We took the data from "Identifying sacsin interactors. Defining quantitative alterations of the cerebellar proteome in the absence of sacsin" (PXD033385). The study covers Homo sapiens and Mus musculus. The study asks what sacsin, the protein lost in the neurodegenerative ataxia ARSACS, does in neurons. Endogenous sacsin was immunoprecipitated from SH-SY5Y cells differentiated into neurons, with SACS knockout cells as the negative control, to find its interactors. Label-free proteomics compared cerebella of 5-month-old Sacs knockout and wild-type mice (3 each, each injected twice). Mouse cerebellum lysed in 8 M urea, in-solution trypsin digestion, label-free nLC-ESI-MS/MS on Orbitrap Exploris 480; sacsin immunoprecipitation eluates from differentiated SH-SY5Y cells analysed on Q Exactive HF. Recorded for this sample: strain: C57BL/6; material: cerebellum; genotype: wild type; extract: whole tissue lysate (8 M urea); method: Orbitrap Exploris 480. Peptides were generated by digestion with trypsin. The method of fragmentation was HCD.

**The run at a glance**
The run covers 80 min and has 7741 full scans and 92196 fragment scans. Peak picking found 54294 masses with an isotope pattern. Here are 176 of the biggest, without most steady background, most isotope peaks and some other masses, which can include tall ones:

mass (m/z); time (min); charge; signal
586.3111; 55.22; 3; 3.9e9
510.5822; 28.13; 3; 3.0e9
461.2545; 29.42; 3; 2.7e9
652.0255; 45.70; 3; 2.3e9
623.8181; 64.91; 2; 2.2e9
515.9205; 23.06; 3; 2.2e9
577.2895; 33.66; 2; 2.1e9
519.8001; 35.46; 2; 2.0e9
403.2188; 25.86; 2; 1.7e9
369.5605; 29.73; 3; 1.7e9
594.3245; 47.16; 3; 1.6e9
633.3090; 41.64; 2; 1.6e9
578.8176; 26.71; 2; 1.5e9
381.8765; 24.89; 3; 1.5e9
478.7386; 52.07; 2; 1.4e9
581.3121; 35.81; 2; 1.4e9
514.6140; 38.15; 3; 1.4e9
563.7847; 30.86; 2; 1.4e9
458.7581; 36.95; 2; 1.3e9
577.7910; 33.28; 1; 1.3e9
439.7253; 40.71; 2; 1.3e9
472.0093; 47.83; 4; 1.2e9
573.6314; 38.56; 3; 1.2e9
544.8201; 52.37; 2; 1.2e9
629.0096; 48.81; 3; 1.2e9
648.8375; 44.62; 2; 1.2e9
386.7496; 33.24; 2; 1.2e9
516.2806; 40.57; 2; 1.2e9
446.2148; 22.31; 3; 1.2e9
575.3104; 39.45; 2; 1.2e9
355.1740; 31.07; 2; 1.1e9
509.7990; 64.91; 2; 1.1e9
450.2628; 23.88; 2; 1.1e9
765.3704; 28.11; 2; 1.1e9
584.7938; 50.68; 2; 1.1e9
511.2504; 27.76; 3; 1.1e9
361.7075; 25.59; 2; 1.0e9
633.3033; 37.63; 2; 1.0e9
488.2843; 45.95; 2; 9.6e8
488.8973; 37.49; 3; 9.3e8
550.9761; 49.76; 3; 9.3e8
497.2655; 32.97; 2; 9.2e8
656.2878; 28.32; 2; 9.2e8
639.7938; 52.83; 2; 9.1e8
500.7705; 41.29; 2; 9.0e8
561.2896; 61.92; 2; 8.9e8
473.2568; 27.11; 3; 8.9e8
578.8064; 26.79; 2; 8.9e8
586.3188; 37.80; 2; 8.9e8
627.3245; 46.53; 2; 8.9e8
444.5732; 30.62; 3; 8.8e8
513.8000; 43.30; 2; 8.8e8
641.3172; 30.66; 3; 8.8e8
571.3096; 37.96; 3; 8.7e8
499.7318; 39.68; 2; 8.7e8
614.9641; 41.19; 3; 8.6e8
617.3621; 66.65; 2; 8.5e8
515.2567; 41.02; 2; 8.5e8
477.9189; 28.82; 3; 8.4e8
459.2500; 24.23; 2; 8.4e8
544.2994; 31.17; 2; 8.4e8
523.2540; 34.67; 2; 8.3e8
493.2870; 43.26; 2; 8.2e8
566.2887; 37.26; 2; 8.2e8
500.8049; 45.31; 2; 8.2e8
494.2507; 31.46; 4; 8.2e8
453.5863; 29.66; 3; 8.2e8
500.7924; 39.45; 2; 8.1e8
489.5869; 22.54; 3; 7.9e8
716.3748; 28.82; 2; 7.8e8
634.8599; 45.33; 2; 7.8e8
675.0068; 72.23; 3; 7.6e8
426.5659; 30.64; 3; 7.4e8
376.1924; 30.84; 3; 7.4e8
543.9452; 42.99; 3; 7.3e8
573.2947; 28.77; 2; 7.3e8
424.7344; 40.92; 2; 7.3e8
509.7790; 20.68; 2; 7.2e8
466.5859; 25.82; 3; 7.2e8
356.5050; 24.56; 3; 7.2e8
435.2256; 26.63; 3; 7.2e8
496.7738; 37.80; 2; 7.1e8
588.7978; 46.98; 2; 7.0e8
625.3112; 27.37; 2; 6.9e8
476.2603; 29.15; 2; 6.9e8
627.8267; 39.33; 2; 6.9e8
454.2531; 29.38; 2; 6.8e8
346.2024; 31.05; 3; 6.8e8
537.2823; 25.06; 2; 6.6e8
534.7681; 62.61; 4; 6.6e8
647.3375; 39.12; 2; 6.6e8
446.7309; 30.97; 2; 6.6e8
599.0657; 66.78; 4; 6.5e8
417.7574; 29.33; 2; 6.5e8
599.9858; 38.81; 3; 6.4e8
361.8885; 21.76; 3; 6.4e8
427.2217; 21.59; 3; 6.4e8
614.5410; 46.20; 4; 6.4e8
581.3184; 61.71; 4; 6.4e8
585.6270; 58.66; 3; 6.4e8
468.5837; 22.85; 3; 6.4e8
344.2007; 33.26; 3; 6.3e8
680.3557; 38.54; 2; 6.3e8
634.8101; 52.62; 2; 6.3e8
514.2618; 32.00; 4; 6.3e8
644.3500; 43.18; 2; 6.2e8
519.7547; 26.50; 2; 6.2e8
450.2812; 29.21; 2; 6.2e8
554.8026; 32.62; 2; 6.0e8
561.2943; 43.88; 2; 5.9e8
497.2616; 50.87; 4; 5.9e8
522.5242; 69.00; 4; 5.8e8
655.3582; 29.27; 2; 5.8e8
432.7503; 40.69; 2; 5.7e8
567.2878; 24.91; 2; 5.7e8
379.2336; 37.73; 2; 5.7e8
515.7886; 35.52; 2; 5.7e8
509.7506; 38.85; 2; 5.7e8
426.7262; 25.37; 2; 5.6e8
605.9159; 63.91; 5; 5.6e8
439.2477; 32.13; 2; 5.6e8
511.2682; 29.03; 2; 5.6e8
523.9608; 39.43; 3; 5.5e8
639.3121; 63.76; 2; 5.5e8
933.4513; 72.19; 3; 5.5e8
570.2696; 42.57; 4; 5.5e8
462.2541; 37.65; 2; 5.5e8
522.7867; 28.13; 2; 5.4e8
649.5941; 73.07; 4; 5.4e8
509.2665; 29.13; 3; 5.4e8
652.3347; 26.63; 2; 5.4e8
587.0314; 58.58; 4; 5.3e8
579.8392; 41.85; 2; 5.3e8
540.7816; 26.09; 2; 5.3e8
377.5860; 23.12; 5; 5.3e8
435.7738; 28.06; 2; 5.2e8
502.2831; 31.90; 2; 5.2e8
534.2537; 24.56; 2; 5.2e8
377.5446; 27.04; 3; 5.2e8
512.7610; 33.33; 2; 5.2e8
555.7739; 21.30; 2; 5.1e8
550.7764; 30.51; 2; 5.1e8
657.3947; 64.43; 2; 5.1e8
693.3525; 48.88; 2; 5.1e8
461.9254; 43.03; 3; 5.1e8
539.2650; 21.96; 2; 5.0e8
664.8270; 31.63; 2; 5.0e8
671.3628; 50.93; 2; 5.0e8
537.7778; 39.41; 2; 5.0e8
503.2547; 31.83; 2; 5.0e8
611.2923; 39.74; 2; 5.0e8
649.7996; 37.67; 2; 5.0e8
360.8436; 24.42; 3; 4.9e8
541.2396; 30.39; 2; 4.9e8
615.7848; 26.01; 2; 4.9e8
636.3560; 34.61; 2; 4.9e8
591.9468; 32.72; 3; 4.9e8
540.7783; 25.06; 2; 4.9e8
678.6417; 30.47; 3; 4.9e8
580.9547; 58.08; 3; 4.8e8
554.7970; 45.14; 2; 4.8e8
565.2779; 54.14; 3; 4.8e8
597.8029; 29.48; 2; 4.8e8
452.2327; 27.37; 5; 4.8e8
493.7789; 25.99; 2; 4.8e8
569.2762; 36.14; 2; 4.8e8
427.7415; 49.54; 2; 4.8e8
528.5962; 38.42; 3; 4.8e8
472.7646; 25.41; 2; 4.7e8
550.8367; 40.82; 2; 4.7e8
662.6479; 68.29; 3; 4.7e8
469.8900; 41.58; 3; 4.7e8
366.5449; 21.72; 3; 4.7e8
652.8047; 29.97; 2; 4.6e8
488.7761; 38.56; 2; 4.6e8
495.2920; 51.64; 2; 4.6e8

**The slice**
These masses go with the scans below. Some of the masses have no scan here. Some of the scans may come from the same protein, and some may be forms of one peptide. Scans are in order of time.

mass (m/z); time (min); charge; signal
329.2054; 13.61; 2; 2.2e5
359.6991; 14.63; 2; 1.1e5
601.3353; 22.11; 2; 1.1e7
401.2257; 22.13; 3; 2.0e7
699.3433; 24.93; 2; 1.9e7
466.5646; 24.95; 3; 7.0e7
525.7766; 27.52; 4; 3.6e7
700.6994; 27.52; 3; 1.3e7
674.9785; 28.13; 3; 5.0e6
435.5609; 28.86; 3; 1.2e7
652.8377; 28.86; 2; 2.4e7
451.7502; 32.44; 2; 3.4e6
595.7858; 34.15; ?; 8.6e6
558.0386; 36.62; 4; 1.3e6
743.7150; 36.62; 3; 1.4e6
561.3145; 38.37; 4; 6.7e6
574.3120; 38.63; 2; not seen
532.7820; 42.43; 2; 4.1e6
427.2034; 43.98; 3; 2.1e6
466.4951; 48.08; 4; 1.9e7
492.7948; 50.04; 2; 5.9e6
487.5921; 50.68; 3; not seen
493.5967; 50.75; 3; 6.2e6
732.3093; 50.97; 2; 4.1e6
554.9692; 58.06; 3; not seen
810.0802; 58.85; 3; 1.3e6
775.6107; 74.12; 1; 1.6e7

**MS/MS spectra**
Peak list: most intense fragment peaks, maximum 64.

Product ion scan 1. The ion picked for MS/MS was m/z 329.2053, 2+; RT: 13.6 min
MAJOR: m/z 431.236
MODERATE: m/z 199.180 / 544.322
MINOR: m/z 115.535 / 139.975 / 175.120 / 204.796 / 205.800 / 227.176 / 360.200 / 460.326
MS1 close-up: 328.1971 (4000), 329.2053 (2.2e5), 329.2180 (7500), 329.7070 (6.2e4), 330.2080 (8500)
What it could be:
- ILGAGAR, 0.45
- LLGAGAR, 0.45
Leucine and isoleucine cannot be told apart here.
Source protein: Cytosolic carboxypeptidase-like protein 5 (Agbl5, Q09M02) (or a close relative)
Peak annotations for the leading candidate: 175.120 y(1), 199.180 a(2), 227.176 b(2), 431.236 y(5), 544.322 y(6)

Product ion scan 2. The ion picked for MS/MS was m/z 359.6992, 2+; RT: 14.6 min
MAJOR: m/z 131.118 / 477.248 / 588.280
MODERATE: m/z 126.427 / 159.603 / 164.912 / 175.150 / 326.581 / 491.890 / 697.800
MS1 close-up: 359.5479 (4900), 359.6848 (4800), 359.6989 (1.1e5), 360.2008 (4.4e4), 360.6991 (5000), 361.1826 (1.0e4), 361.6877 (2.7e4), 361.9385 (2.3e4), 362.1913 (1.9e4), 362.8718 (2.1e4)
What it could be:
- AVAC(cam)GIK, 0.60
Source protein: A-kinase anchoring protein 17A (Akap17a, A0AAA9WW07), if the peptide is right
Peak annotations: 477.248 y(4)

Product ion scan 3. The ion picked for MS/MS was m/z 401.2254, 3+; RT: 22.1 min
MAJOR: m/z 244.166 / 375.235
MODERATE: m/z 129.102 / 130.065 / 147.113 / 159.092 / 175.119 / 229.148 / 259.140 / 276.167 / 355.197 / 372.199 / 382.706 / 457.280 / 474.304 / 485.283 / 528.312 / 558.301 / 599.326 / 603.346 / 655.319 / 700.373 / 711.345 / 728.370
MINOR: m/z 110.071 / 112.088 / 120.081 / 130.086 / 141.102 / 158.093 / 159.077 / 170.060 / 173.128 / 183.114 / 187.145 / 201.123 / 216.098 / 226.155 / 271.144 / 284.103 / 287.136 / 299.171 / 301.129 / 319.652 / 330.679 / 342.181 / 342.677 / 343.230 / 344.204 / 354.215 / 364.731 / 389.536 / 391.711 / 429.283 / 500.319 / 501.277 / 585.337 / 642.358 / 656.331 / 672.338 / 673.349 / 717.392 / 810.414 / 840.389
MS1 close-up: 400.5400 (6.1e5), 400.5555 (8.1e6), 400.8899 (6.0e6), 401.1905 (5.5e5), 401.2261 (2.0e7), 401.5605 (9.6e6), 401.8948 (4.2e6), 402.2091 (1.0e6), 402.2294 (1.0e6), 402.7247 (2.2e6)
What it could be:
- GRSAINEVVTR, 0.99
Source protein: Large ribosomal subunit protein eL31 (Rpl31, P62900)
Peak annotations: 112.088 imm R-NH3, 158.093 y(1)-NH3, 159.077 internal-SA, 173.128 internal-VT-CO, 175.119 y(1), 183.114 internal-VT-H2O, 201.123 internal-VT, 259.140 y(2)-NH3, 276.167 y(2), 299.171 internal-AIN, 344.204 a(4), 372.199 b(4), 375.235 y(3), 457.280 y(4)-NH3, 474.304 y(4), 485.283 b(5), 585.337 y(5)-H2O, 599.326 b(6), 603.346 y(5), 700.373 a(7), 711.345 b(7)-NH3, 717.392 y(6), 728.370 b(7), 810.414 b(8)-NH3

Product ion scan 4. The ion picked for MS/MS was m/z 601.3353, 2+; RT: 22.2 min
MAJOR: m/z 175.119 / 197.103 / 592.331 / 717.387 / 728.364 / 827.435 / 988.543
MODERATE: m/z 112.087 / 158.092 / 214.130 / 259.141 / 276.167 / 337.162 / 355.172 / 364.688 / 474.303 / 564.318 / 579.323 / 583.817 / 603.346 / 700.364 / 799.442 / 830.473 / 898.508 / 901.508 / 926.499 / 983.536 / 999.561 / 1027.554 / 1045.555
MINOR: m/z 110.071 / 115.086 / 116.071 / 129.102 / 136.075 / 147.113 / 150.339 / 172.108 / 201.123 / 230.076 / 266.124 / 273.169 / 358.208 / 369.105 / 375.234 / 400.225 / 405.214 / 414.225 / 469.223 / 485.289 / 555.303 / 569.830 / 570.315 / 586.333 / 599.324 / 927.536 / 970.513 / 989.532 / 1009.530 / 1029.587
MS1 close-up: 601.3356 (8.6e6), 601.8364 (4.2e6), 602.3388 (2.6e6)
Same neutral mass as scan 3, at another charge and at about the same time. The peaks in common include scan 3's b(6), b(7), y(1), y(2), y(3), y(4), y(5) and y(6).
What it could be:
- GRSAINEVVTR, 0.99
Source protein: Large ribosomal subunit protein eL31 (Rpl31, P62900)
Peak annotations: 112.087 imm R-NH3, 158.092 y(1)-NH3, 175.119 y(1), 197.103 b(2)-NH3, 201.123 internal-VT, 214.130 b(2), 259.141 y(2)-NH3, 273.169 a(3), 276.167 y(2), 355.172 b(4)-NH3, 358.208 y(3)-NH3, 364.688 b(7)^2+, 375.234 y(3), 405.214 b(8)-H2O^2+, 414.225 b(8)^2+, 474.303 y(4), 485.289 b(5), 564.318 y(10)-NH3^2+, 592.331 precursor-H2O^2+, 599.324 b(6), 603.346 y(5), 700.364 y(6)-NH3, 717.387 y(6), 728.364 b(7), 799.442 a(8), 827.435 b(8), 830.473 y(7), 898.508 a(9), 901.508 y(8), 926.499 b(9), 988.543 y(9), 999.561 a(10), 1009.530 b(10)-H2O, 1027.554 b(10)

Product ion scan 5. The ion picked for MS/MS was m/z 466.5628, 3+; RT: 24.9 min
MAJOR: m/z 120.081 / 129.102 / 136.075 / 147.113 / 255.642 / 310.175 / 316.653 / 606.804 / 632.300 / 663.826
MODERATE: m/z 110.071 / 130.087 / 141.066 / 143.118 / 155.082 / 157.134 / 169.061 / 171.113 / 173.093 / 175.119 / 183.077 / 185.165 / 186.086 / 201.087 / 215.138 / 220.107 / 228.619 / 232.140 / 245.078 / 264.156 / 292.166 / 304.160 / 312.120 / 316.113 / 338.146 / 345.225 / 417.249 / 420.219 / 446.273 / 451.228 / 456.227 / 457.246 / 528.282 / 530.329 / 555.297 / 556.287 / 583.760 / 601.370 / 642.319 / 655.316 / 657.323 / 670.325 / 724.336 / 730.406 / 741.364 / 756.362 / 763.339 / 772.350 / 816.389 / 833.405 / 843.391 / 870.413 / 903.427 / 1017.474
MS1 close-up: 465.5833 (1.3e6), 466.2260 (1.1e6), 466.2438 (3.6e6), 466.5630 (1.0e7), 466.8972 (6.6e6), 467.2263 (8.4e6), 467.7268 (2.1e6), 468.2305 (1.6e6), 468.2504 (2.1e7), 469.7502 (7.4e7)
What it could be:
- ANNRVADEAFYK, 0.99
Source protein: Clathrin light chain A (Clta, O08585)
Peak annotations: 120.081 imm F, 129.102 y(1)-H2O, 130.087 y(1)-NH3, 136.075 imm Y, 143.118 internal-VA-CO, 147.113 y(1), 169.061 b(2)-NH3, 171.113 internal-VA, 173.093 internal-EA-CO, 183.077 internal-EA-H2O, 186.086 b(2), 201.087 internal-EA, 220.107 b(4)-NH3^2+, 228.619 b(4)^2+, 245.078 internal-DE, 292.166 y(2)-H2O, 310.175 y(2), 316.113 internal-ADE, 456.227 b(4), 457.246 y(3), 528.282 y(4), 555.297 b(5), 606.804 y(10)^2+, 655.316 y(11)-NH3^2+, 657.323 y(5), 663.826 y(11)^2+, 724.336 b(7)-NH3, 741.364 b(7), 772.350 y(6), 843.391 y(7), 870.413 b(8)

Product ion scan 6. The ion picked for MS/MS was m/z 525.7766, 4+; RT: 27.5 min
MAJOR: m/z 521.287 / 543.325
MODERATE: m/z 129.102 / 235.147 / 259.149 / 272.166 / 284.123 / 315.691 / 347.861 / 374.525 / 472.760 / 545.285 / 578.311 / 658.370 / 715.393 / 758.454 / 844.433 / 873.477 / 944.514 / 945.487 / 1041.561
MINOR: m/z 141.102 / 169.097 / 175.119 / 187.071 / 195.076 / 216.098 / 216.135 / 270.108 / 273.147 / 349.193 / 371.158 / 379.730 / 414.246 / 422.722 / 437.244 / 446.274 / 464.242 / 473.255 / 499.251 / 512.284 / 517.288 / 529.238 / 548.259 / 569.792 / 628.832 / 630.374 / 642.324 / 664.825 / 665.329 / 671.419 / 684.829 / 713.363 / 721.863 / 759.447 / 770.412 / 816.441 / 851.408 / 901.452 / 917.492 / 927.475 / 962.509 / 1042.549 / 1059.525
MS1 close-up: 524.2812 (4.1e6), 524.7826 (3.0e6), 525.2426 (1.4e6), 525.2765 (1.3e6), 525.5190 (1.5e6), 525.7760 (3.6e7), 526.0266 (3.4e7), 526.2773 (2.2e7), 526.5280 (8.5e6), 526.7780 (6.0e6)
What it could be:
- TGRVMLGETNPADSKPGTIR, 0.99
Source protein: Nucleoside diphosphate kinase (Nme1nme2, E9PZF0) (or a close relative)
Peak annotations: 141.102 internal-PA-CO, 169.097 internal-PA, 175.119 y(1), 187.071 internal-GE, 216.098 internal-TN, 216.135 internal-SK, 272.166 y(5)^2+, 273.147 b(5)^2+, 284.123 internal-PAD, 347.861 y(10)^3+, 349.193 b(7)-H2O^2+, 371.158 internal-PADS, 379.730 y(7)^2+, 414.246 b(4), 422.722 b(8)^2+, 437.244 y(8)^2+, 446.274 y(4), 464.242 b(9)-H2O^2+, 472.760 y(9)^2+, 499.251 internal-PADSK, 512.284 y(10)-H2O^2+, 517.288 a(5), 521.287 y(10)^2+, 543.325 y(5), 545.285 b(5), 569.792 b(11)-H2O^2+, 578.311 y(11)^2+, 628.832 y(12)^2+, 630.374 a(6), 658.370 b(6), 671.419 y(6), 715.393 b(7), 721.863 y(14)^2+, 758.454 y(7), 816.441 a(8), 844.433 b(8), 873.477 y(8), 917.492 a(9), 927.475 b(9)-H2O, 944.514 y(9), 945.487 b(9), 962.509 y(18)-H2O^2+, 1041.561 y(10), 1059.525 b(10)

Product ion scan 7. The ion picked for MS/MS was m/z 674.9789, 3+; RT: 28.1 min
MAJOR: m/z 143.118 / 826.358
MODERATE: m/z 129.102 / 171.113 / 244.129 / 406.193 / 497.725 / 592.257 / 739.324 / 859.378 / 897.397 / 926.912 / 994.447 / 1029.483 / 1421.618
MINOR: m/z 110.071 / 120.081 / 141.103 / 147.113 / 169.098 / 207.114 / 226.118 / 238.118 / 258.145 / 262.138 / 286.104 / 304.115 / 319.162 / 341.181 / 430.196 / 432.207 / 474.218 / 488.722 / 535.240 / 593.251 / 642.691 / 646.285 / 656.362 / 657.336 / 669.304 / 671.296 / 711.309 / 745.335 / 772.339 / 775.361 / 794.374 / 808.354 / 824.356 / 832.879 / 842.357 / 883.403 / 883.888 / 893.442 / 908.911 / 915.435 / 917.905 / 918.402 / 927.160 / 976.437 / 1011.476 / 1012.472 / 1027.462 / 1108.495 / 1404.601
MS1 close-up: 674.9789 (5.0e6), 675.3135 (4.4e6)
What it could be:
- GISTDKPSENPASFGESGDK, 0.99
Source protein: Synergin gamma (Synrg, Q5SV85)
Peak annotations: 120.081 imm F, 129.102 y(1)-H2O, 141.103 internal-PA-CO, 143.118 a(2), 147.113 y(1), 169.098 internal-PA, 171.113 b(2), 244.129 y(2)-H2O, 258.145 b(3), 262.138 y(2), 286.104 internal-STD-H2O, 304.115 internal-STD, 319.162 y(3), 341.181 b(4)-H2O, 406.193 y(4), 432.207 internal-STDK, 474.218 b(5), 488.722 y(10)-H2O^2+, 497.725 y(10)^2+, 535.240 y(5), 592.257 y(6), 669.304 precursor-NH3^3+, 711.309 y(14)^2+, 739.324 y(7), 775.361 y(15)^2+, 808.354 y(8)-H2O, 824.356 y(16)-NH3^2+, 826.358 y(8), 832.879 y(16)^2+, 883.403 y(17)^2+, 897.397 y(9), 915.435 b(9), 917.905 y(18)-H2O^2+, 918.402 y(18)-NH3^2+, 926.912 y(18)^2+, 976.437 y(10)-H2O, 994.447 y(10), 1011.476 b(10)-H2O, 1012.472 b(10)-H2O isotope, 1029.483 b(10), 1108.495 y(11), 1404.601 y(14)-NH3, 1421.618 y(14)

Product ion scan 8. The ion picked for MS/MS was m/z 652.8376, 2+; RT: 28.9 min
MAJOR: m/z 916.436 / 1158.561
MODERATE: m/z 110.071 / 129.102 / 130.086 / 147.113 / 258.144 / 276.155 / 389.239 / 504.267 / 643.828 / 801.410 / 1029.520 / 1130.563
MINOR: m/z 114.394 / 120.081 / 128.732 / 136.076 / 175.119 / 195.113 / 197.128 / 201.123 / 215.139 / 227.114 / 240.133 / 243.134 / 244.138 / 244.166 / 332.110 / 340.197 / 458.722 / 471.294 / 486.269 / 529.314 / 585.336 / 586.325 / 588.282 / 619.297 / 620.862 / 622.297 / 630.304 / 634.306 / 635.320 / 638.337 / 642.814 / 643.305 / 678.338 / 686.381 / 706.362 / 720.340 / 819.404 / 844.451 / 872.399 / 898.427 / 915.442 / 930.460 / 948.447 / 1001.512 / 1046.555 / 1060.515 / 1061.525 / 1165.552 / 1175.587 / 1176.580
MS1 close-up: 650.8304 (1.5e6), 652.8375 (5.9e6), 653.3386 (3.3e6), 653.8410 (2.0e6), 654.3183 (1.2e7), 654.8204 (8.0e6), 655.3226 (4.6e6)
What it could be:
- SRLEVTDDLEK, 0.99
Source protein: Protein phosphatase 1A (Ppm1a, P49443)
Peak annotations: 129.102 y(1)-H2O, 130.086 y(1)-NH3, 147.113 y(1), 201.123 internal-VT, 215.139 internal-LE-CO, 227.114 b(2)-NH3, 243.134 internal-LE, 244.138 b(2), 258.144 y(2)-H2O, 276.155 y(2), 332.110 internal-TDD, 340.197 b(3)-NH3, 389.239 y(3), 458.722 b(8)^2+, 486.269 b(4), 504.267 y(4), 585.336 b(5), 619.297 y(5), 643.828 precursor-H2O^2+, 686.381 b(6), 720.340 y(6), 801.410 b(7), 819.404 y(7), 898.427 b(8)-H2O, 916.436 b(8), 948.447 y(8), 1029.520 b(9), 1130.563 a(10), 1158.561 b(10)

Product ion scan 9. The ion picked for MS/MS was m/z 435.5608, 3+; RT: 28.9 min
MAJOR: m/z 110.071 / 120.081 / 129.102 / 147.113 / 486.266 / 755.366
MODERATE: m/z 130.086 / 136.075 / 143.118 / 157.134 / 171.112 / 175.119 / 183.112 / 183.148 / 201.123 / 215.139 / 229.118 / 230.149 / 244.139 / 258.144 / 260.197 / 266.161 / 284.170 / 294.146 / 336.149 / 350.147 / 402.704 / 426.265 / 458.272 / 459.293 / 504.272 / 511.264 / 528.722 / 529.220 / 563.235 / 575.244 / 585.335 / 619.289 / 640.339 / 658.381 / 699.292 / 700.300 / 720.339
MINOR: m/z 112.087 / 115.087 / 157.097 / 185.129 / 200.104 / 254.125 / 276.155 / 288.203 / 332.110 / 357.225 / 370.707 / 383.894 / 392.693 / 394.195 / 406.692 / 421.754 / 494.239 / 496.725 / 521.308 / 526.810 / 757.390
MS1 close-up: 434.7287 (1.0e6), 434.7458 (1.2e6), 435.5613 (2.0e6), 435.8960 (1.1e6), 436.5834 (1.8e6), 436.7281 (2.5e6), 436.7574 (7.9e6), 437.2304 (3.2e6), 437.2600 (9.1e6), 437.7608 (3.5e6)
The same neutral mass as scan 8, in a different charge state and at about the same time. Recurring here: scan 8's b(2), b(4), b(5), y(1), y(2), y(5) and y(6).
What it could be:
- SRLEVTDDLEK, 0.99
Source protein: Protein phosphatase 1A (Ppm1a, P49443)
Peak annotations: 112.087 imm R-NH3, 129.102 y(1)-H2O, 130.086 y(1)-NH3, 147.113 y(1), 244.139 b(2), 258.144 y(2)-H2O, 276.155 y(2), 332.110 internal-TDD, 357.225 b(3), 392.693 b(7)-NH3^2+, 458.272 a(4), 486.266 b(4), 585.335 b(5), 619.289 y(5), 720.339 y(6)

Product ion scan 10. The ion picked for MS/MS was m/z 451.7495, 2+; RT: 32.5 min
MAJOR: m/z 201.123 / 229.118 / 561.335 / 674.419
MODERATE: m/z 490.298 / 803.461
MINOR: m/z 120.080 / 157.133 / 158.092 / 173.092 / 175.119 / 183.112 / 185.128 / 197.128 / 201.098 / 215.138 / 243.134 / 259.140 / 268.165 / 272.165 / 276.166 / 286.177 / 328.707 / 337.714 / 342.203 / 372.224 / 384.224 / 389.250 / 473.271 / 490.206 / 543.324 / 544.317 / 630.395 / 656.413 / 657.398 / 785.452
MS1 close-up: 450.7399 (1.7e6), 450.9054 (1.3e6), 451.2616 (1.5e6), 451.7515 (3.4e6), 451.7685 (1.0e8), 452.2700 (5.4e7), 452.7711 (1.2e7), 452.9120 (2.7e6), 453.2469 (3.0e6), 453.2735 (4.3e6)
What it could be:
- SIDPTLTR, 0.50
- SLDPTITR, 0.50
Leucine and isoleucine cannot be told apart here.
Source protein: Sialic acid-binding Ig-like lectin 12 (SIGLEC12, Q96PQ1, Homo sapiens) (or a close relative)
Peak annotations for the leading candidate: 158.092 y(1)-NH3, 175.119 y(1), 183.112 b(2)-H2O, 201.123 b(2), 259.140 y(2)-NH3, 276.166 y(2), 372.224 y(3)-NH3, 389.250 y(3), 473.271 y(4)-NH3, 490.298 y(4)

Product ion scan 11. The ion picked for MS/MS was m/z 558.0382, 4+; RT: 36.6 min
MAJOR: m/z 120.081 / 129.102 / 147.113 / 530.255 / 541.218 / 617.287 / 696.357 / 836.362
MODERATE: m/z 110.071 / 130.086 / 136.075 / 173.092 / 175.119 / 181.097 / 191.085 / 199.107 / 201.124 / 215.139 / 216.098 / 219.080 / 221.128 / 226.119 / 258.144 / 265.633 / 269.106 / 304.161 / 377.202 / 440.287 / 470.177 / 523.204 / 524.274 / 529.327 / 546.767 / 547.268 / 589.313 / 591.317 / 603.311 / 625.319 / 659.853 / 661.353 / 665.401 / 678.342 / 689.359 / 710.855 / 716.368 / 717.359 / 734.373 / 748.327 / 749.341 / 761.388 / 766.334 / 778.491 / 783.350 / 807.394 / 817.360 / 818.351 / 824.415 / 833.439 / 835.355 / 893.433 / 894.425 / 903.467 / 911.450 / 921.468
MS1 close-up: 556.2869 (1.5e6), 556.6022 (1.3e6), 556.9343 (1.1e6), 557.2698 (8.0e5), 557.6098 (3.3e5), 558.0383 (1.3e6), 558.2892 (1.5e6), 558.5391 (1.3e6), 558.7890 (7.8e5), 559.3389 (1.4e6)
What it could be:
- HMNSAPQKPTLLSQATFTEK, 0.99
Source protein: Nuclear pore complex protein Nup107 (Nup107, Q8BH74)
Peak annotations: 110.071 imm H, 120.081 imm F, 129.102 y(1)-H2O, 130.086 y(1)-NH3, 147.113 y(1), 173.092 internal-AT, 181.097 internal-PT-H2O, 199.107 internal-PT, 201.124 internal-LS, 215.139 internal-TL, 216.098 internal-SQ, 226.119 internal-PQ, 258.144 y(2)-H2O, 269.106 b(2), 304.161 y(5)-H2O^2+, 377.202 y(3), 440.287 internal-KPTL, 470.177 b(4), 523.204 b(5)-H2O, 524.274 y(4), 541.218 b(5), 546.767 b(10)^2+, 547.268 b(10)^2+ isotope, 603.311 b(11)^2+, 625.319 y(5), 659.853 b(12)^2+, 665.401 internal-PQKPTL, 678.342 y(6)-H2O, 696.357 y(6), 748.327 b(7)-H2O, 766.334 b(7), 807.394 y(7)-NH3, 824.415 y(7), 893.433 y(8)-H2O, 894.425 b(8), 911.450 y(8)

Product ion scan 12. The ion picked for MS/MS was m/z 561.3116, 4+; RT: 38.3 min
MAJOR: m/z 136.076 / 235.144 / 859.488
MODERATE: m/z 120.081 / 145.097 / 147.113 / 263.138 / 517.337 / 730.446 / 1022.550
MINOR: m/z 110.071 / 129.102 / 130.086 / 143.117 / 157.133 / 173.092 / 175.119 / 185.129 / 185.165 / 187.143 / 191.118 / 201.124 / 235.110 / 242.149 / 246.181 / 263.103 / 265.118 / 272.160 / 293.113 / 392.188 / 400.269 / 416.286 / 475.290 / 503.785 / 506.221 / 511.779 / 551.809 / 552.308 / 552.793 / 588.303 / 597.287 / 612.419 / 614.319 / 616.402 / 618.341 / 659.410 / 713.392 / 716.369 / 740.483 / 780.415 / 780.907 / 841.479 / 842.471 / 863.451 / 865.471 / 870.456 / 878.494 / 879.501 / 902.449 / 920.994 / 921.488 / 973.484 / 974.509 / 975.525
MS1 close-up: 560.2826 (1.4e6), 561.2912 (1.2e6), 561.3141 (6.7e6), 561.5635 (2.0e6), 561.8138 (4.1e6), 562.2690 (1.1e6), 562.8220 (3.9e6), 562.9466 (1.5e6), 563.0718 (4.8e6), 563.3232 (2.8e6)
What it could be:
- TAVIQGIHTDHDTLQLVPRK, 0.90
Source protein: Complex III assembly factor LYRM7 (Lyrm7, Q9DA03)
Peak annotations: 110.071 imm H, 129.102 y(1)-H2O, 130.086 y(1)-NH3, 145.097 a(2), 147.113 y(1), 173.092 b(2), 272.160 b(3), 400.269 y(3), 552.308 b(6)-H2O, 612.419 y(5), 740.483 y(6), 780.415 y(13)^2+, 863.451 b(16)-H2O^2+, 865.471 y(15)^2+, 920.994 y(16)-NH3^2+, 921.488 y(16)-NH3^2+ isotope
Apparently also in the isolation window: FDEAALSIQK, 2+, precursor 561.29. Ions: 263.103 b(2), 475.290 y(4), 659.410 y(6), 730.446 y(7), 859.488 y(8), 974.509 y(9)

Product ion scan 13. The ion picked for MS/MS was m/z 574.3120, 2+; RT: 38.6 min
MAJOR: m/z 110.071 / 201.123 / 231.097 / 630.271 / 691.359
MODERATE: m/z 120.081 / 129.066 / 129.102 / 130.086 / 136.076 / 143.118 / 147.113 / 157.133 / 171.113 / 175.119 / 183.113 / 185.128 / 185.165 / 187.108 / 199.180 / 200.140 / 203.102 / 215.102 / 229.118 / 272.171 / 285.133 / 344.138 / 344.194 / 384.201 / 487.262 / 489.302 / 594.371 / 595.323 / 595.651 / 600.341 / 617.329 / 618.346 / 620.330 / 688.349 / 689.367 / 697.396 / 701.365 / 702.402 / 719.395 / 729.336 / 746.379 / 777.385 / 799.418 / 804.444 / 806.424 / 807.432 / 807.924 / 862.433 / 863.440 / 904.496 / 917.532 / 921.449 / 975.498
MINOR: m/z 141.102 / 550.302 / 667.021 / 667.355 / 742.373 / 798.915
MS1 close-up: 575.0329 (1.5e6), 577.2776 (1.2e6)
What it could be:
- TELLAADSLSK, 0.99
Source protein: Diacylglycerol lipase-alpha (Dagla, Q6WQJ1)
Peak annotations: 129.102 y(1)-H2O, 130.086 y(1)-NH3, 147.113 y(1), 203.102 a(2), 231.097 b(2), 620.330 y(6), 691.359 y(7), 804.444 y(8), 917.532 y(9)

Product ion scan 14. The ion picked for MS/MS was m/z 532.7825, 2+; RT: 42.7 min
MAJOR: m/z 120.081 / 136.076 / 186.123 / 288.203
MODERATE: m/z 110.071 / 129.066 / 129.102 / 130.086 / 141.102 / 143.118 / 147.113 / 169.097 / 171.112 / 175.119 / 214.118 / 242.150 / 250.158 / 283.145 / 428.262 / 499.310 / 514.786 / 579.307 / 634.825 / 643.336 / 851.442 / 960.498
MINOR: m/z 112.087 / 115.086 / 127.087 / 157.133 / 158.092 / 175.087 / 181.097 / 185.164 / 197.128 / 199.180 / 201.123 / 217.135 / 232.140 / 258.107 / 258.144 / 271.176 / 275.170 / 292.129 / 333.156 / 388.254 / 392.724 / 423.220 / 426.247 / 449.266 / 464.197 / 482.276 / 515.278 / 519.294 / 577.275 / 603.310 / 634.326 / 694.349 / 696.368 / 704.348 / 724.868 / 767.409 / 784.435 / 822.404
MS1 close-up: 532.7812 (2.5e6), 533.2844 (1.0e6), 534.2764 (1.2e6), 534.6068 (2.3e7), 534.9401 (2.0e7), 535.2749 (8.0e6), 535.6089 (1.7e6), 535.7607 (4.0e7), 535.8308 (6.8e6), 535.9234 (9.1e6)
What it could be:
- NVGFQMLQK, 0.99
Source protein: SURP and G-patch domain-containing protein 2 (Sugp2, Q8CH09)
Peak annotations: 120.081 imm F, 129.102 y(1)-H2O, 130.086 y(1)-NH3, 147.113 y(1), 186.123 a(2), 214.118 b(2), 258.144 y(2)-NH3, 275.170 y(2), 333.156 internal-GFQ, 388.254 y(3), 464.197 internal-GFQM, 519.294 y(4), 851.442 y(7)

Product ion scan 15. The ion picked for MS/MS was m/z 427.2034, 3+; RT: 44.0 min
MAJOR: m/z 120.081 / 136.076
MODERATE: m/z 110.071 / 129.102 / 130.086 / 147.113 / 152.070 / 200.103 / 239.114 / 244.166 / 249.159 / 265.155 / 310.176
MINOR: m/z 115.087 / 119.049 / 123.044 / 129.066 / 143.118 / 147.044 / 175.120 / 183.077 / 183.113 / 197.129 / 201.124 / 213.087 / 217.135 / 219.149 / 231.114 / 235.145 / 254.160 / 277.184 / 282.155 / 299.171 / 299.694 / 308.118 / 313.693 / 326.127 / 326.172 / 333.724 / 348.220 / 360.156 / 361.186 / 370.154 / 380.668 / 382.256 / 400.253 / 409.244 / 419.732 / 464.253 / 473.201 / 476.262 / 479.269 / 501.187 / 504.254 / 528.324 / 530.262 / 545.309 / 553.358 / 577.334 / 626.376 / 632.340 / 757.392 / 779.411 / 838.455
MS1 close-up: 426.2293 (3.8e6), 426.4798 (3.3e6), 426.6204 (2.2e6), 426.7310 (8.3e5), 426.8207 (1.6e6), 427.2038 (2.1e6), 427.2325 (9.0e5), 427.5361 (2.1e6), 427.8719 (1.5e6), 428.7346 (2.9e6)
What it could be:
- HTMMFSAT(-h2o)FPK, 0.75
- HTMMFS(-h2o)ATFPK, 0.10
The fragments leave the site open.
Source protein: ATP-dependent RNA helicase DDX3X (Ddx3x, Q62167) (or a close relative)
Peak annotations for the leading candidate: 110.071 imm H, 120.081 imm F, 129.102 y(1)-H2O, 130.086 y(1)-NH3, 147.113 y(1), 239.114 b(2), 244.166 y(2), 370.154 b(3), 545.309 y(5), 632.340 y(6), 779.411 y(7)

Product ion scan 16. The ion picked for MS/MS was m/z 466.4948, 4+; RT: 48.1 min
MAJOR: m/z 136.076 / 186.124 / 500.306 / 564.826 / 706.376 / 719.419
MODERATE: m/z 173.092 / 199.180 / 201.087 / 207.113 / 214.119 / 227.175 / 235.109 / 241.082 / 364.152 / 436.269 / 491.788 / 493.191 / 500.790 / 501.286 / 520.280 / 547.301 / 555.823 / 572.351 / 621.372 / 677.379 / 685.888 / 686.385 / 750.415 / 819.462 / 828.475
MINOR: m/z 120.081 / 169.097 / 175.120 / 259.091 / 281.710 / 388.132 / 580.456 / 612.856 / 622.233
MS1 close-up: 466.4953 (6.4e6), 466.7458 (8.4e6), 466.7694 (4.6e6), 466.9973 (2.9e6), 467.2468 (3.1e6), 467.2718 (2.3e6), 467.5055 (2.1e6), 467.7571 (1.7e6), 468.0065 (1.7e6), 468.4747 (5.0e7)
What it could be:
- YAEEELEQVREALRK, 0.99
Source protein: Stromal interaction molecule 1 (Stim1, P70302)
Peak annotations: 136.076 imm Y, 173.092 internal-AE-CO, 201.087 internal-AE, 207.113 a(2), 235.109 b(2), 241.082 internal-EE-H2O, 259.091 internal-EE, 364.152 b(3), 388.132 internal-EEE, 436.269 y(7)^2+, 491.788 y(8)-NH3^2+, 493.191 b(4), 500.306 y(8)^2+, 555.823 y(9)-H2O^2+, 564.826 y(9)^2+, 612.856 y(10)-NH3^2+, 621.372 y(10)^2+, 622.233 b(5), 677.379 y(11)-NH3^2+, 685.888 y(11)^2+, 686.385 y(11)^2+ isotope, 750.415 y(12)^2+

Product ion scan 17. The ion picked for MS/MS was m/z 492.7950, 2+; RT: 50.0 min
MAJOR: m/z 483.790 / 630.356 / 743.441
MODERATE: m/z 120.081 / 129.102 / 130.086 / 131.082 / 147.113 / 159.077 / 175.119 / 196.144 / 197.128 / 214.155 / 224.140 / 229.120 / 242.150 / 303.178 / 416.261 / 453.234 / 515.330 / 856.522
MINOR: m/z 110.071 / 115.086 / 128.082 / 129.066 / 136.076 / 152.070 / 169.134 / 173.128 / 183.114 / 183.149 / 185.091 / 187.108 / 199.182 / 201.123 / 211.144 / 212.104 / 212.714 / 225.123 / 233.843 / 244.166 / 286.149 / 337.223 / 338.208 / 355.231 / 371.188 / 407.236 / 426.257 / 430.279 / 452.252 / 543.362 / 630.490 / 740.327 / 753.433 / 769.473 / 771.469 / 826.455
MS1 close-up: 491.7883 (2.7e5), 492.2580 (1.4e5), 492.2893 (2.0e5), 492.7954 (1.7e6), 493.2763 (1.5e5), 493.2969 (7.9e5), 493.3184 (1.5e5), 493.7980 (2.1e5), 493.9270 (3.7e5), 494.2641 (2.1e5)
What it could be:
- QLLDVLQR, 0.99
Source protein: Diacylglycerol lipase-alpha (Dagla, Q6WQJ1)
Peak annotations: 175.119 y(1), 201.123 internal-LD-CO, 214.155 a(2), 224.140 b(2)-H2O, 225.123 b(2)-NH3, 229.120 internal-LD, 242.150 b(2), 286.149 y(2)-NH3, 303.178 y(2), 337.223 b(3)-H2O, 338.208 b(3)-NH3, 355.231 b(3), 416.261 y(3), 452.252 b(4)-H2O, 453.234 b(4)-NH3, 483.790 precursor-H2O^2+, 515.330 y(4), 630.356 y(5), 743.441 y(6), 856.522 y(7)

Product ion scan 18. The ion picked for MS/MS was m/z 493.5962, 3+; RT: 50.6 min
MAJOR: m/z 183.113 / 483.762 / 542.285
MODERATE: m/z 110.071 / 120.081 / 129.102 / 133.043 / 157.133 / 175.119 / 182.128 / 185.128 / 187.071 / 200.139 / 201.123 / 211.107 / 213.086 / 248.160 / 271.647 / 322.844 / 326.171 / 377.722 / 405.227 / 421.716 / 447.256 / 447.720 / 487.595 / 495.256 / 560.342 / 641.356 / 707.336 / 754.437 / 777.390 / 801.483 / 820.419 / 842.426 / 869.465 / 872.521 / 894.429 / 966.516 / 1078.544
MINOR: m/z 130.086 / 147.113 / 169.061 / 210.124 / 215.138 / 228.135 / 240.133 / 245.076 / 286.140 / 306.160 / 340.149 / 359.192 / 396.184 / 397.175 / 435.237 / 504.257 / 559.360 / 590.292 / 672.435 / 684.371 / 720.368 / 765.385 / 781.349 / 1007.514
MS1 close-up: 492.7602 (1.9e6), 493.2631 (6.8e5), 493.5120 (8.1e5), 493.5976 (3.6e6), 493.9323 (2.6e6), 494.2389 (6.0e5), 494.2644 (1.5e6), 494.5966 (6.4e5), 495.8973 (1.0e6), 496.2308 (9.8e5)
What it could be:
- QVEGVPDLVHVMR, 0.99
Source protein: Protein phosphatase 1A (Ppm1a, P49443)
Peak annotations: 110.071 imm H, 169.061 internal-EG-H2O, 175.119 y(1), 187.071 internal-EG, 200.139 a(2), 210.124 b(2)-H2O, 211.107 b(2)-NH3, 213.086 internal-PD, 228.135 b(2), 271.647 y(4)^2+, 286.140 internal-VEG, 306.160 y(2), 326.171 internal-PDL, 340.149 b(3)-NH3, 377.722 y(6)^2+, 396.184 b(4)-H2O, 397.175 b(4)-NH3, 405.227 y(3), 435.237 y(7)^2+, 483.762 y(8)^2+, 487.595 precursor-H2O^3+, 495.256 b(5)-H2O, 542.285 y(4), 641.356 y(5), 707.336 b(7)-H2O, 754.437 y(6), 820.419 b(8)-H2O, 869.465 y(7), 966.516 y(8)

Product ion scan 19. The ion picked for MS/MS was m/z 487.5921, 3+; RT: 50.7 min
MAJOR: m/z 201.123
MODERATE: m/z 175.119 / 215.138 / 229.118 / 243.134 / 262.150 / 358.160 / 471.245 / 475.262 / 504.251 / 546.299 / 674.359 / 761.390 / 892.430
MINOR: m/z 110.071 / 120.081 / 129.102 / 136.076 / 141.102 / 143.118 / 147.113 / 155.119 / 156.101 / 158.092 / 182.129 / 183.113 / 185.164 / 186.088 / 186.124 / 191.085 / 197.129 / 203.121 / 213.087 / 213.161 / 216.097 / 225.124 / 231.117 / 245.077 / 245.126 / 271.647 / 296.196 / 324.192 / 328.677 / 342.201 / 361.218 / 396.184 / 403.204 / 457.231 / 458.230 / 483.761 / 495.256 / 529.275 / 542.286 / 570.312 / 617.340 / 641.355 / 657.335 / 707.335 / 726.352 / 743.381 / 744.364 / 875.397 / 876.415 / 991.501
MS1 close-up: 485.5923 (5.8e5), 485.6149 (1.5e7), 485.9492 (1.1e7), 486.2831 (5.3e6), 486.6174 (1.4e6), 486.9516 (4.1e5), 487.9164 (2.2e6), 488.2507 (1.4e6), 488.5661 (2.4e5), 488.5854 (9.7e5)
What it could be:
- QVE(-h2o)GVPDLVHVMR, 0.30
- QVEGVPD(-h2o)LVHVMR, 0.05
The fragments leave the site open.
Source protein: Protein phosphatase 1A (Ppm1a, P49443), if the peptide is right
Peak annotations for the leading candidate: 110.071 imm H, 158.092 y(1)-NH3, 175.119 y(1), 271.647 y(4)^2+, 396.184 b(4), 483.761 y(8)^2+, 495.256 b(5), 542.286 y(4), 641.355 y(5), 707.335 b(7)

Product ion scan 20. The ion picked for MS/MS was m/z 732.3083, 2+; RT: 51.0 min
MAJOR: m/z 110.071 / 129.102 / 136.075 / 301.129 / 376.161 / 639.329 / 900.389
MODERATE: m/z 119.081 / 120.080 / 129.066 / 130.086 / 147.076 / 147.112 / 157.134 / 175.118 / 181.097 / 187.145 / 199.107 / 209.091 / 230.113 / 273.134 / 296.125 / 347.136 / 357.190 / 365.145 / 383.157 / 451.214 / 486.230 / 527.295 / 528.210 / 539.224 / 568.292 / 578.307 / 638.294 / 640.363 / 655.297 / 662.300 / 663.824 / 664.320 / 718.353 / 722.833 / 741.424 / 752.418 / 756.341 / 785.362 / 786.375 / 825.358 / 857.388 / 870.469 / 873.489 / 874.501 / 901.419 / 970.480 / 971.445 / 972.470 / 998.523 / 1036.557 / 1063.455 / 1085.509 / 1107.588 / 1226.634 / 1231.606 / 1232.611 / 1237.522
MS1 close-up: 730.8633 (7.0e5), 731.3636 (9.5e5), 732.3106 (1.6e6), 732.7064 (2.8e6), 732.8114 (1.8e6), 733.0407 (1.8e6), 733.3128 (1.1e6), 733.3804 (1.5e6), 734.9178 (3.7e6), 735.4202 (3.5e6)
What it could be:
- EPSSYDFVYHYG, 0.99
Source protein: Engulfment and cell motility protein 2 (Elmo2, Q8BHL5)
Peak annotations: 110.071 imm H, 120.080 imm F, 136.075 imm Y, 199.107 a(2), 209.091 b(2)-H2O, 296.125 b(3)-H2O, 376.161 y(3), 383.157 b(4)-H2O, 539.224 y(4), 638.294 y(5), 785.362 y(6), 900.389 y(7), 1063.455 y(8), 1237.522 y(10)
Apparently also in the isolation window: RIQEITEQLDITTSEYEK, 3+, precursor 732.70. Ions: 147.112 y(1), 527.295 b(4), 655.297 y(5), 741.424 b(6), 756.341 y(6), 857.388 y(7), 870.469 b(7), 970.480 y(8), 998.523 b(8), 1226.634 b(10)

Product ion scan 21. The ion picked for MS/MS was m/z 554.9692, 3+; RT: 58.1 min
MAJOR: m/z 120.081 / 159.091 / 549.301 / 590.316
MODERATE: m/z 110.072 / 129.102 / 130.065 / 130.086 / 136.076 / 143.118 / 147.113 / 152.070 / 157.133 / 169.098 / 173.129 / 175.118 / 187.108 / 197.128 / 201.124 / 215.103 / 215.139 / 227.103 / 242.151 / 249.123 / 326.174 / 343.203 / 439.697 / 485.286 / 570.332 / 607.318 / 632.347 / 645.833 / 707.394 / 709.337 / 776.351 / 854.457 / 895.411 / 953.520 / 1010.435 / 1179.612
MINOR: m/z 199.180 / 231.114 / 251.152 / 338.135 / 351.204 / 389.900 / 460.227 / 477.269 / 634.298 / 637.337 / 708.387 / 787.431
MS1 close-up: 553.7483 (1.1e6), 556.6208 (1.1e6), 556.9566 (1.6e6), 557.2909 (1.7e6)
What it could be:
- AGLLEPEVFHLNPAR, 0.99
Source protein: Carnitine O-palmitoyltransferase 2, mitochondrial (Cpt2, P52825)
Peak annotations: 110.072 imm H, 120.081 imm F, 169.098 internal-PA, 175.118 y(1), 227.103 internal-EP, 242.151 b(3), 343.203 y(3), 477.269 y(8)^2+, 549.301 precursor-NH3^3+, 570.332 y(5), 590.316 y(10)^2+, 645.833 y(11)-H2O^2+, 707.394 y(6), 787.431 y(14)-H2O^2+, 854.457 y(7), 953.520 y(8), 1179.612 y(10)

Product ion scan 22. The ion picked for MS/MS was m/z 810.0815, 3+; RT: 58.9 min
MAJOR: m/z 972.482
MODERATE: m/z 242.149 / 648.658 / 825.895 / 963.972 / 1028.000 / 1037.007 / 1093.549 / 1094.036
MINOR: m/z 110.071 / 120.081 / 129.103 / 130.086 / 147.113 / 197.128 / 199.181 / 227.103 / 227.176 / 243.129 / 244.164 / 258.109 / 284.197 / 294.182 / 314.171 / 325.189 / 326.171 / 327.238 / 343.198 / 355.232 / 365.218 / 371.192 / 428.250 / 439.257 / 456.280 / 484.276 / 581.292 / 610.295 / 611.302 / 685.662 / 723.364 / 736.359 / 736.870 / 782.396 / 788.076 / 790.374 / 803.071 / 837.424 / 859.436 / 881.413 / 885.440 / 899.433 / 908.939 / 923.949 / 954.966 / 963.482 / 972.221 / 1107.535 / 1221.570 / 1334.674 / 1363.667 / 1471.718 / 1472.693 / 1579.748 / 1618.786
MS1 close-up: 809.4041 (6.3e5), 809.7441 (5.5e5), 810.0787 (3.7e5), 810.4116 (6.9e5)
What it could be:
- AGLLEPEVFHLNPARSDTDAFK picked at isotope +1, 0.99
Source protein: Carnitine O-palmitoyltransferase 2, mitochondrial (Cpt2, P52825)
Peak annotations: 110.071 imm H, 120.081 imm F, 129.103 y(1)-H2O, 130.086 y(1)-NH3, 147.113 y(1), 199.181 internal-LL-CO, 227.103 internal-EP, 227.176 internal-LL, 242.149 b(3), 284.197 internal-GLL, 294.182 y(2), 325.189 internal-LNP, 326.171 internal-PEV, 327.238 a(4), 355.232 b(4), 365.218 y(3), 456.280 a(5), 484.276 b(5), 581.292 y(5), 610.295 internal-PEVFH, 611.302 y(11)^2+, 736.359 y(13)^2+, 859.436 y(15)^2+, 923.949 y(16)^2+, 963.482 y(17)-H2O^2+, 963.972 y(17)-NH3^2+, 972.482 y(17)^2+, 1028.000 y(18)-H2O^2+, 1037.007 y(18)^2+, 1093.549 b(10), 1107.535 y(10), 1221.570 y(11), 1334.674 y(12), 1471.718 y(13), 1618.786 y(14)

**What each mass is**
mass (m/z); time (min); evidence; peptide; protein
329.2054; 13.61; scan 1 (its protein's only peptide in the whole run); ILGAGAR (I or L uncertain); Agbl5 (or a close relative) (rests on one peptide)
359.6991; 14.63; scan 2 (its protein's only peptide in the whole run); AVAC(cam)GIK (uncertain); Akap17a, if the peptide is right (rests on one peptide)
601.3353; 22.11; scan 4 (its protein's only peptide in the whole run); GRSAINEVVTR; Rpl31 (rests on one peptide)
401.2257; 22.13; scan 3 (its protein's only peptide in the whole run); GRSAINEVVTR; Rpl31 (rests on one peptide)
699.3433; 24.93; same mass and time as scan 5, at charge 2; ANNRVADEAFYK; Clta
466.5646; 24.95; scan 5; ANNRVADEAFYK; Clta
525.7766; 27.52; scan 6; TGRVMLGETNPADSKPGTIR; Nme1nme2 (or a close relative)
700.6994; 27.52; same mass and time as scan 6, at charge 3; TGRVMLGETNPADSKPGTIR; Nme1nme2 (or a close relative)
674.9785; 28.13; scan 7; GISTDKPSENPASFGESGDK; Synrg
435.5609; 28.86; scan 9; SRLEVTDDLEK; Ppm1a
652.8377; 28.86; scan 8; SRLEVTDDLEK; Ppm1a
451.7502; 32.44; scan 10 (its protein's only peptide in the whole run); SIDPTLTR (I or L uncertain); SIGLEC12 (or a close relative) (rests on one peptide)
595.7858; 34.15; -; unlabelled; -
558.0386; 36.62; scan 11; HMNSAPQKPTLLSQATFTEK; Nup107
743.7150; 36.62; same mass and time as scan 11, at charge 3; HMNSAPQKPTLLSQATFTEK; Nup107
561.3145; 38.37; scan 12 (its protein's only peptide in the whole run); TAVIQGIHTDHDTLQLVPRK; Lyrm7 (rests on one peptide)
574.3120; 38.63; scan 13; TELLAADSLSK; Dagla
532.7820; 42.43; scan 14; NVGFQMLQK; Sugp2
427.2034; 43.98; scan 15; HTMMFSAT(-h2o)FPK (site uncertain); Ddx3x (or a close relative)
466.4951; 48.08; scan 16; YAEEELEQVREALRK; Stim1
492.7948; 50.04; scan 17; QLLDVLQR; Dagla
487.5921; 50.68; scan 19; QVE(-h2o)GVPDLVHVMR (only a guess); Ppm1a, if the peptide is right
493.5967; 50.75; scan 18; QVEGVPDLVHVMR; Ppm1a
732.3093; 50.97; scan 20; EPSSYDFVYHYG; Elmo2
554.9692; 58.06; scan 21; AGLLEPEVFHLNPAR; Cpt2
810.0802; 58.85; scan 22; AGLLEPEVFHLNPARSDTDAFK picked at isotope +1; Cpt2
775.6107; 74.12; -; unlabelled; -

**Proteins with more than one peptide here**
- Scans 8, 9 and 18: 2 peptides of Protein phosphatase 1A (Ppm1a, P49443). These scans cover residues 256-266 and 323-335 of its 382 residues. Scan 19 may belong here too.
- Scans 13 and 17: 2 peptides of Diacylglycerol lipase-alpha (Dagla, Q6WQJ1). These scans cover residues 540-547 and 840-850 of its 1044 residues.
- Scans 21 and 22: 2 peptides of Carnitine O-palmitoyltransferase 2, mitochondrial (Cpt2, P52825). These scans cover residues 168-189 of its 658 residues.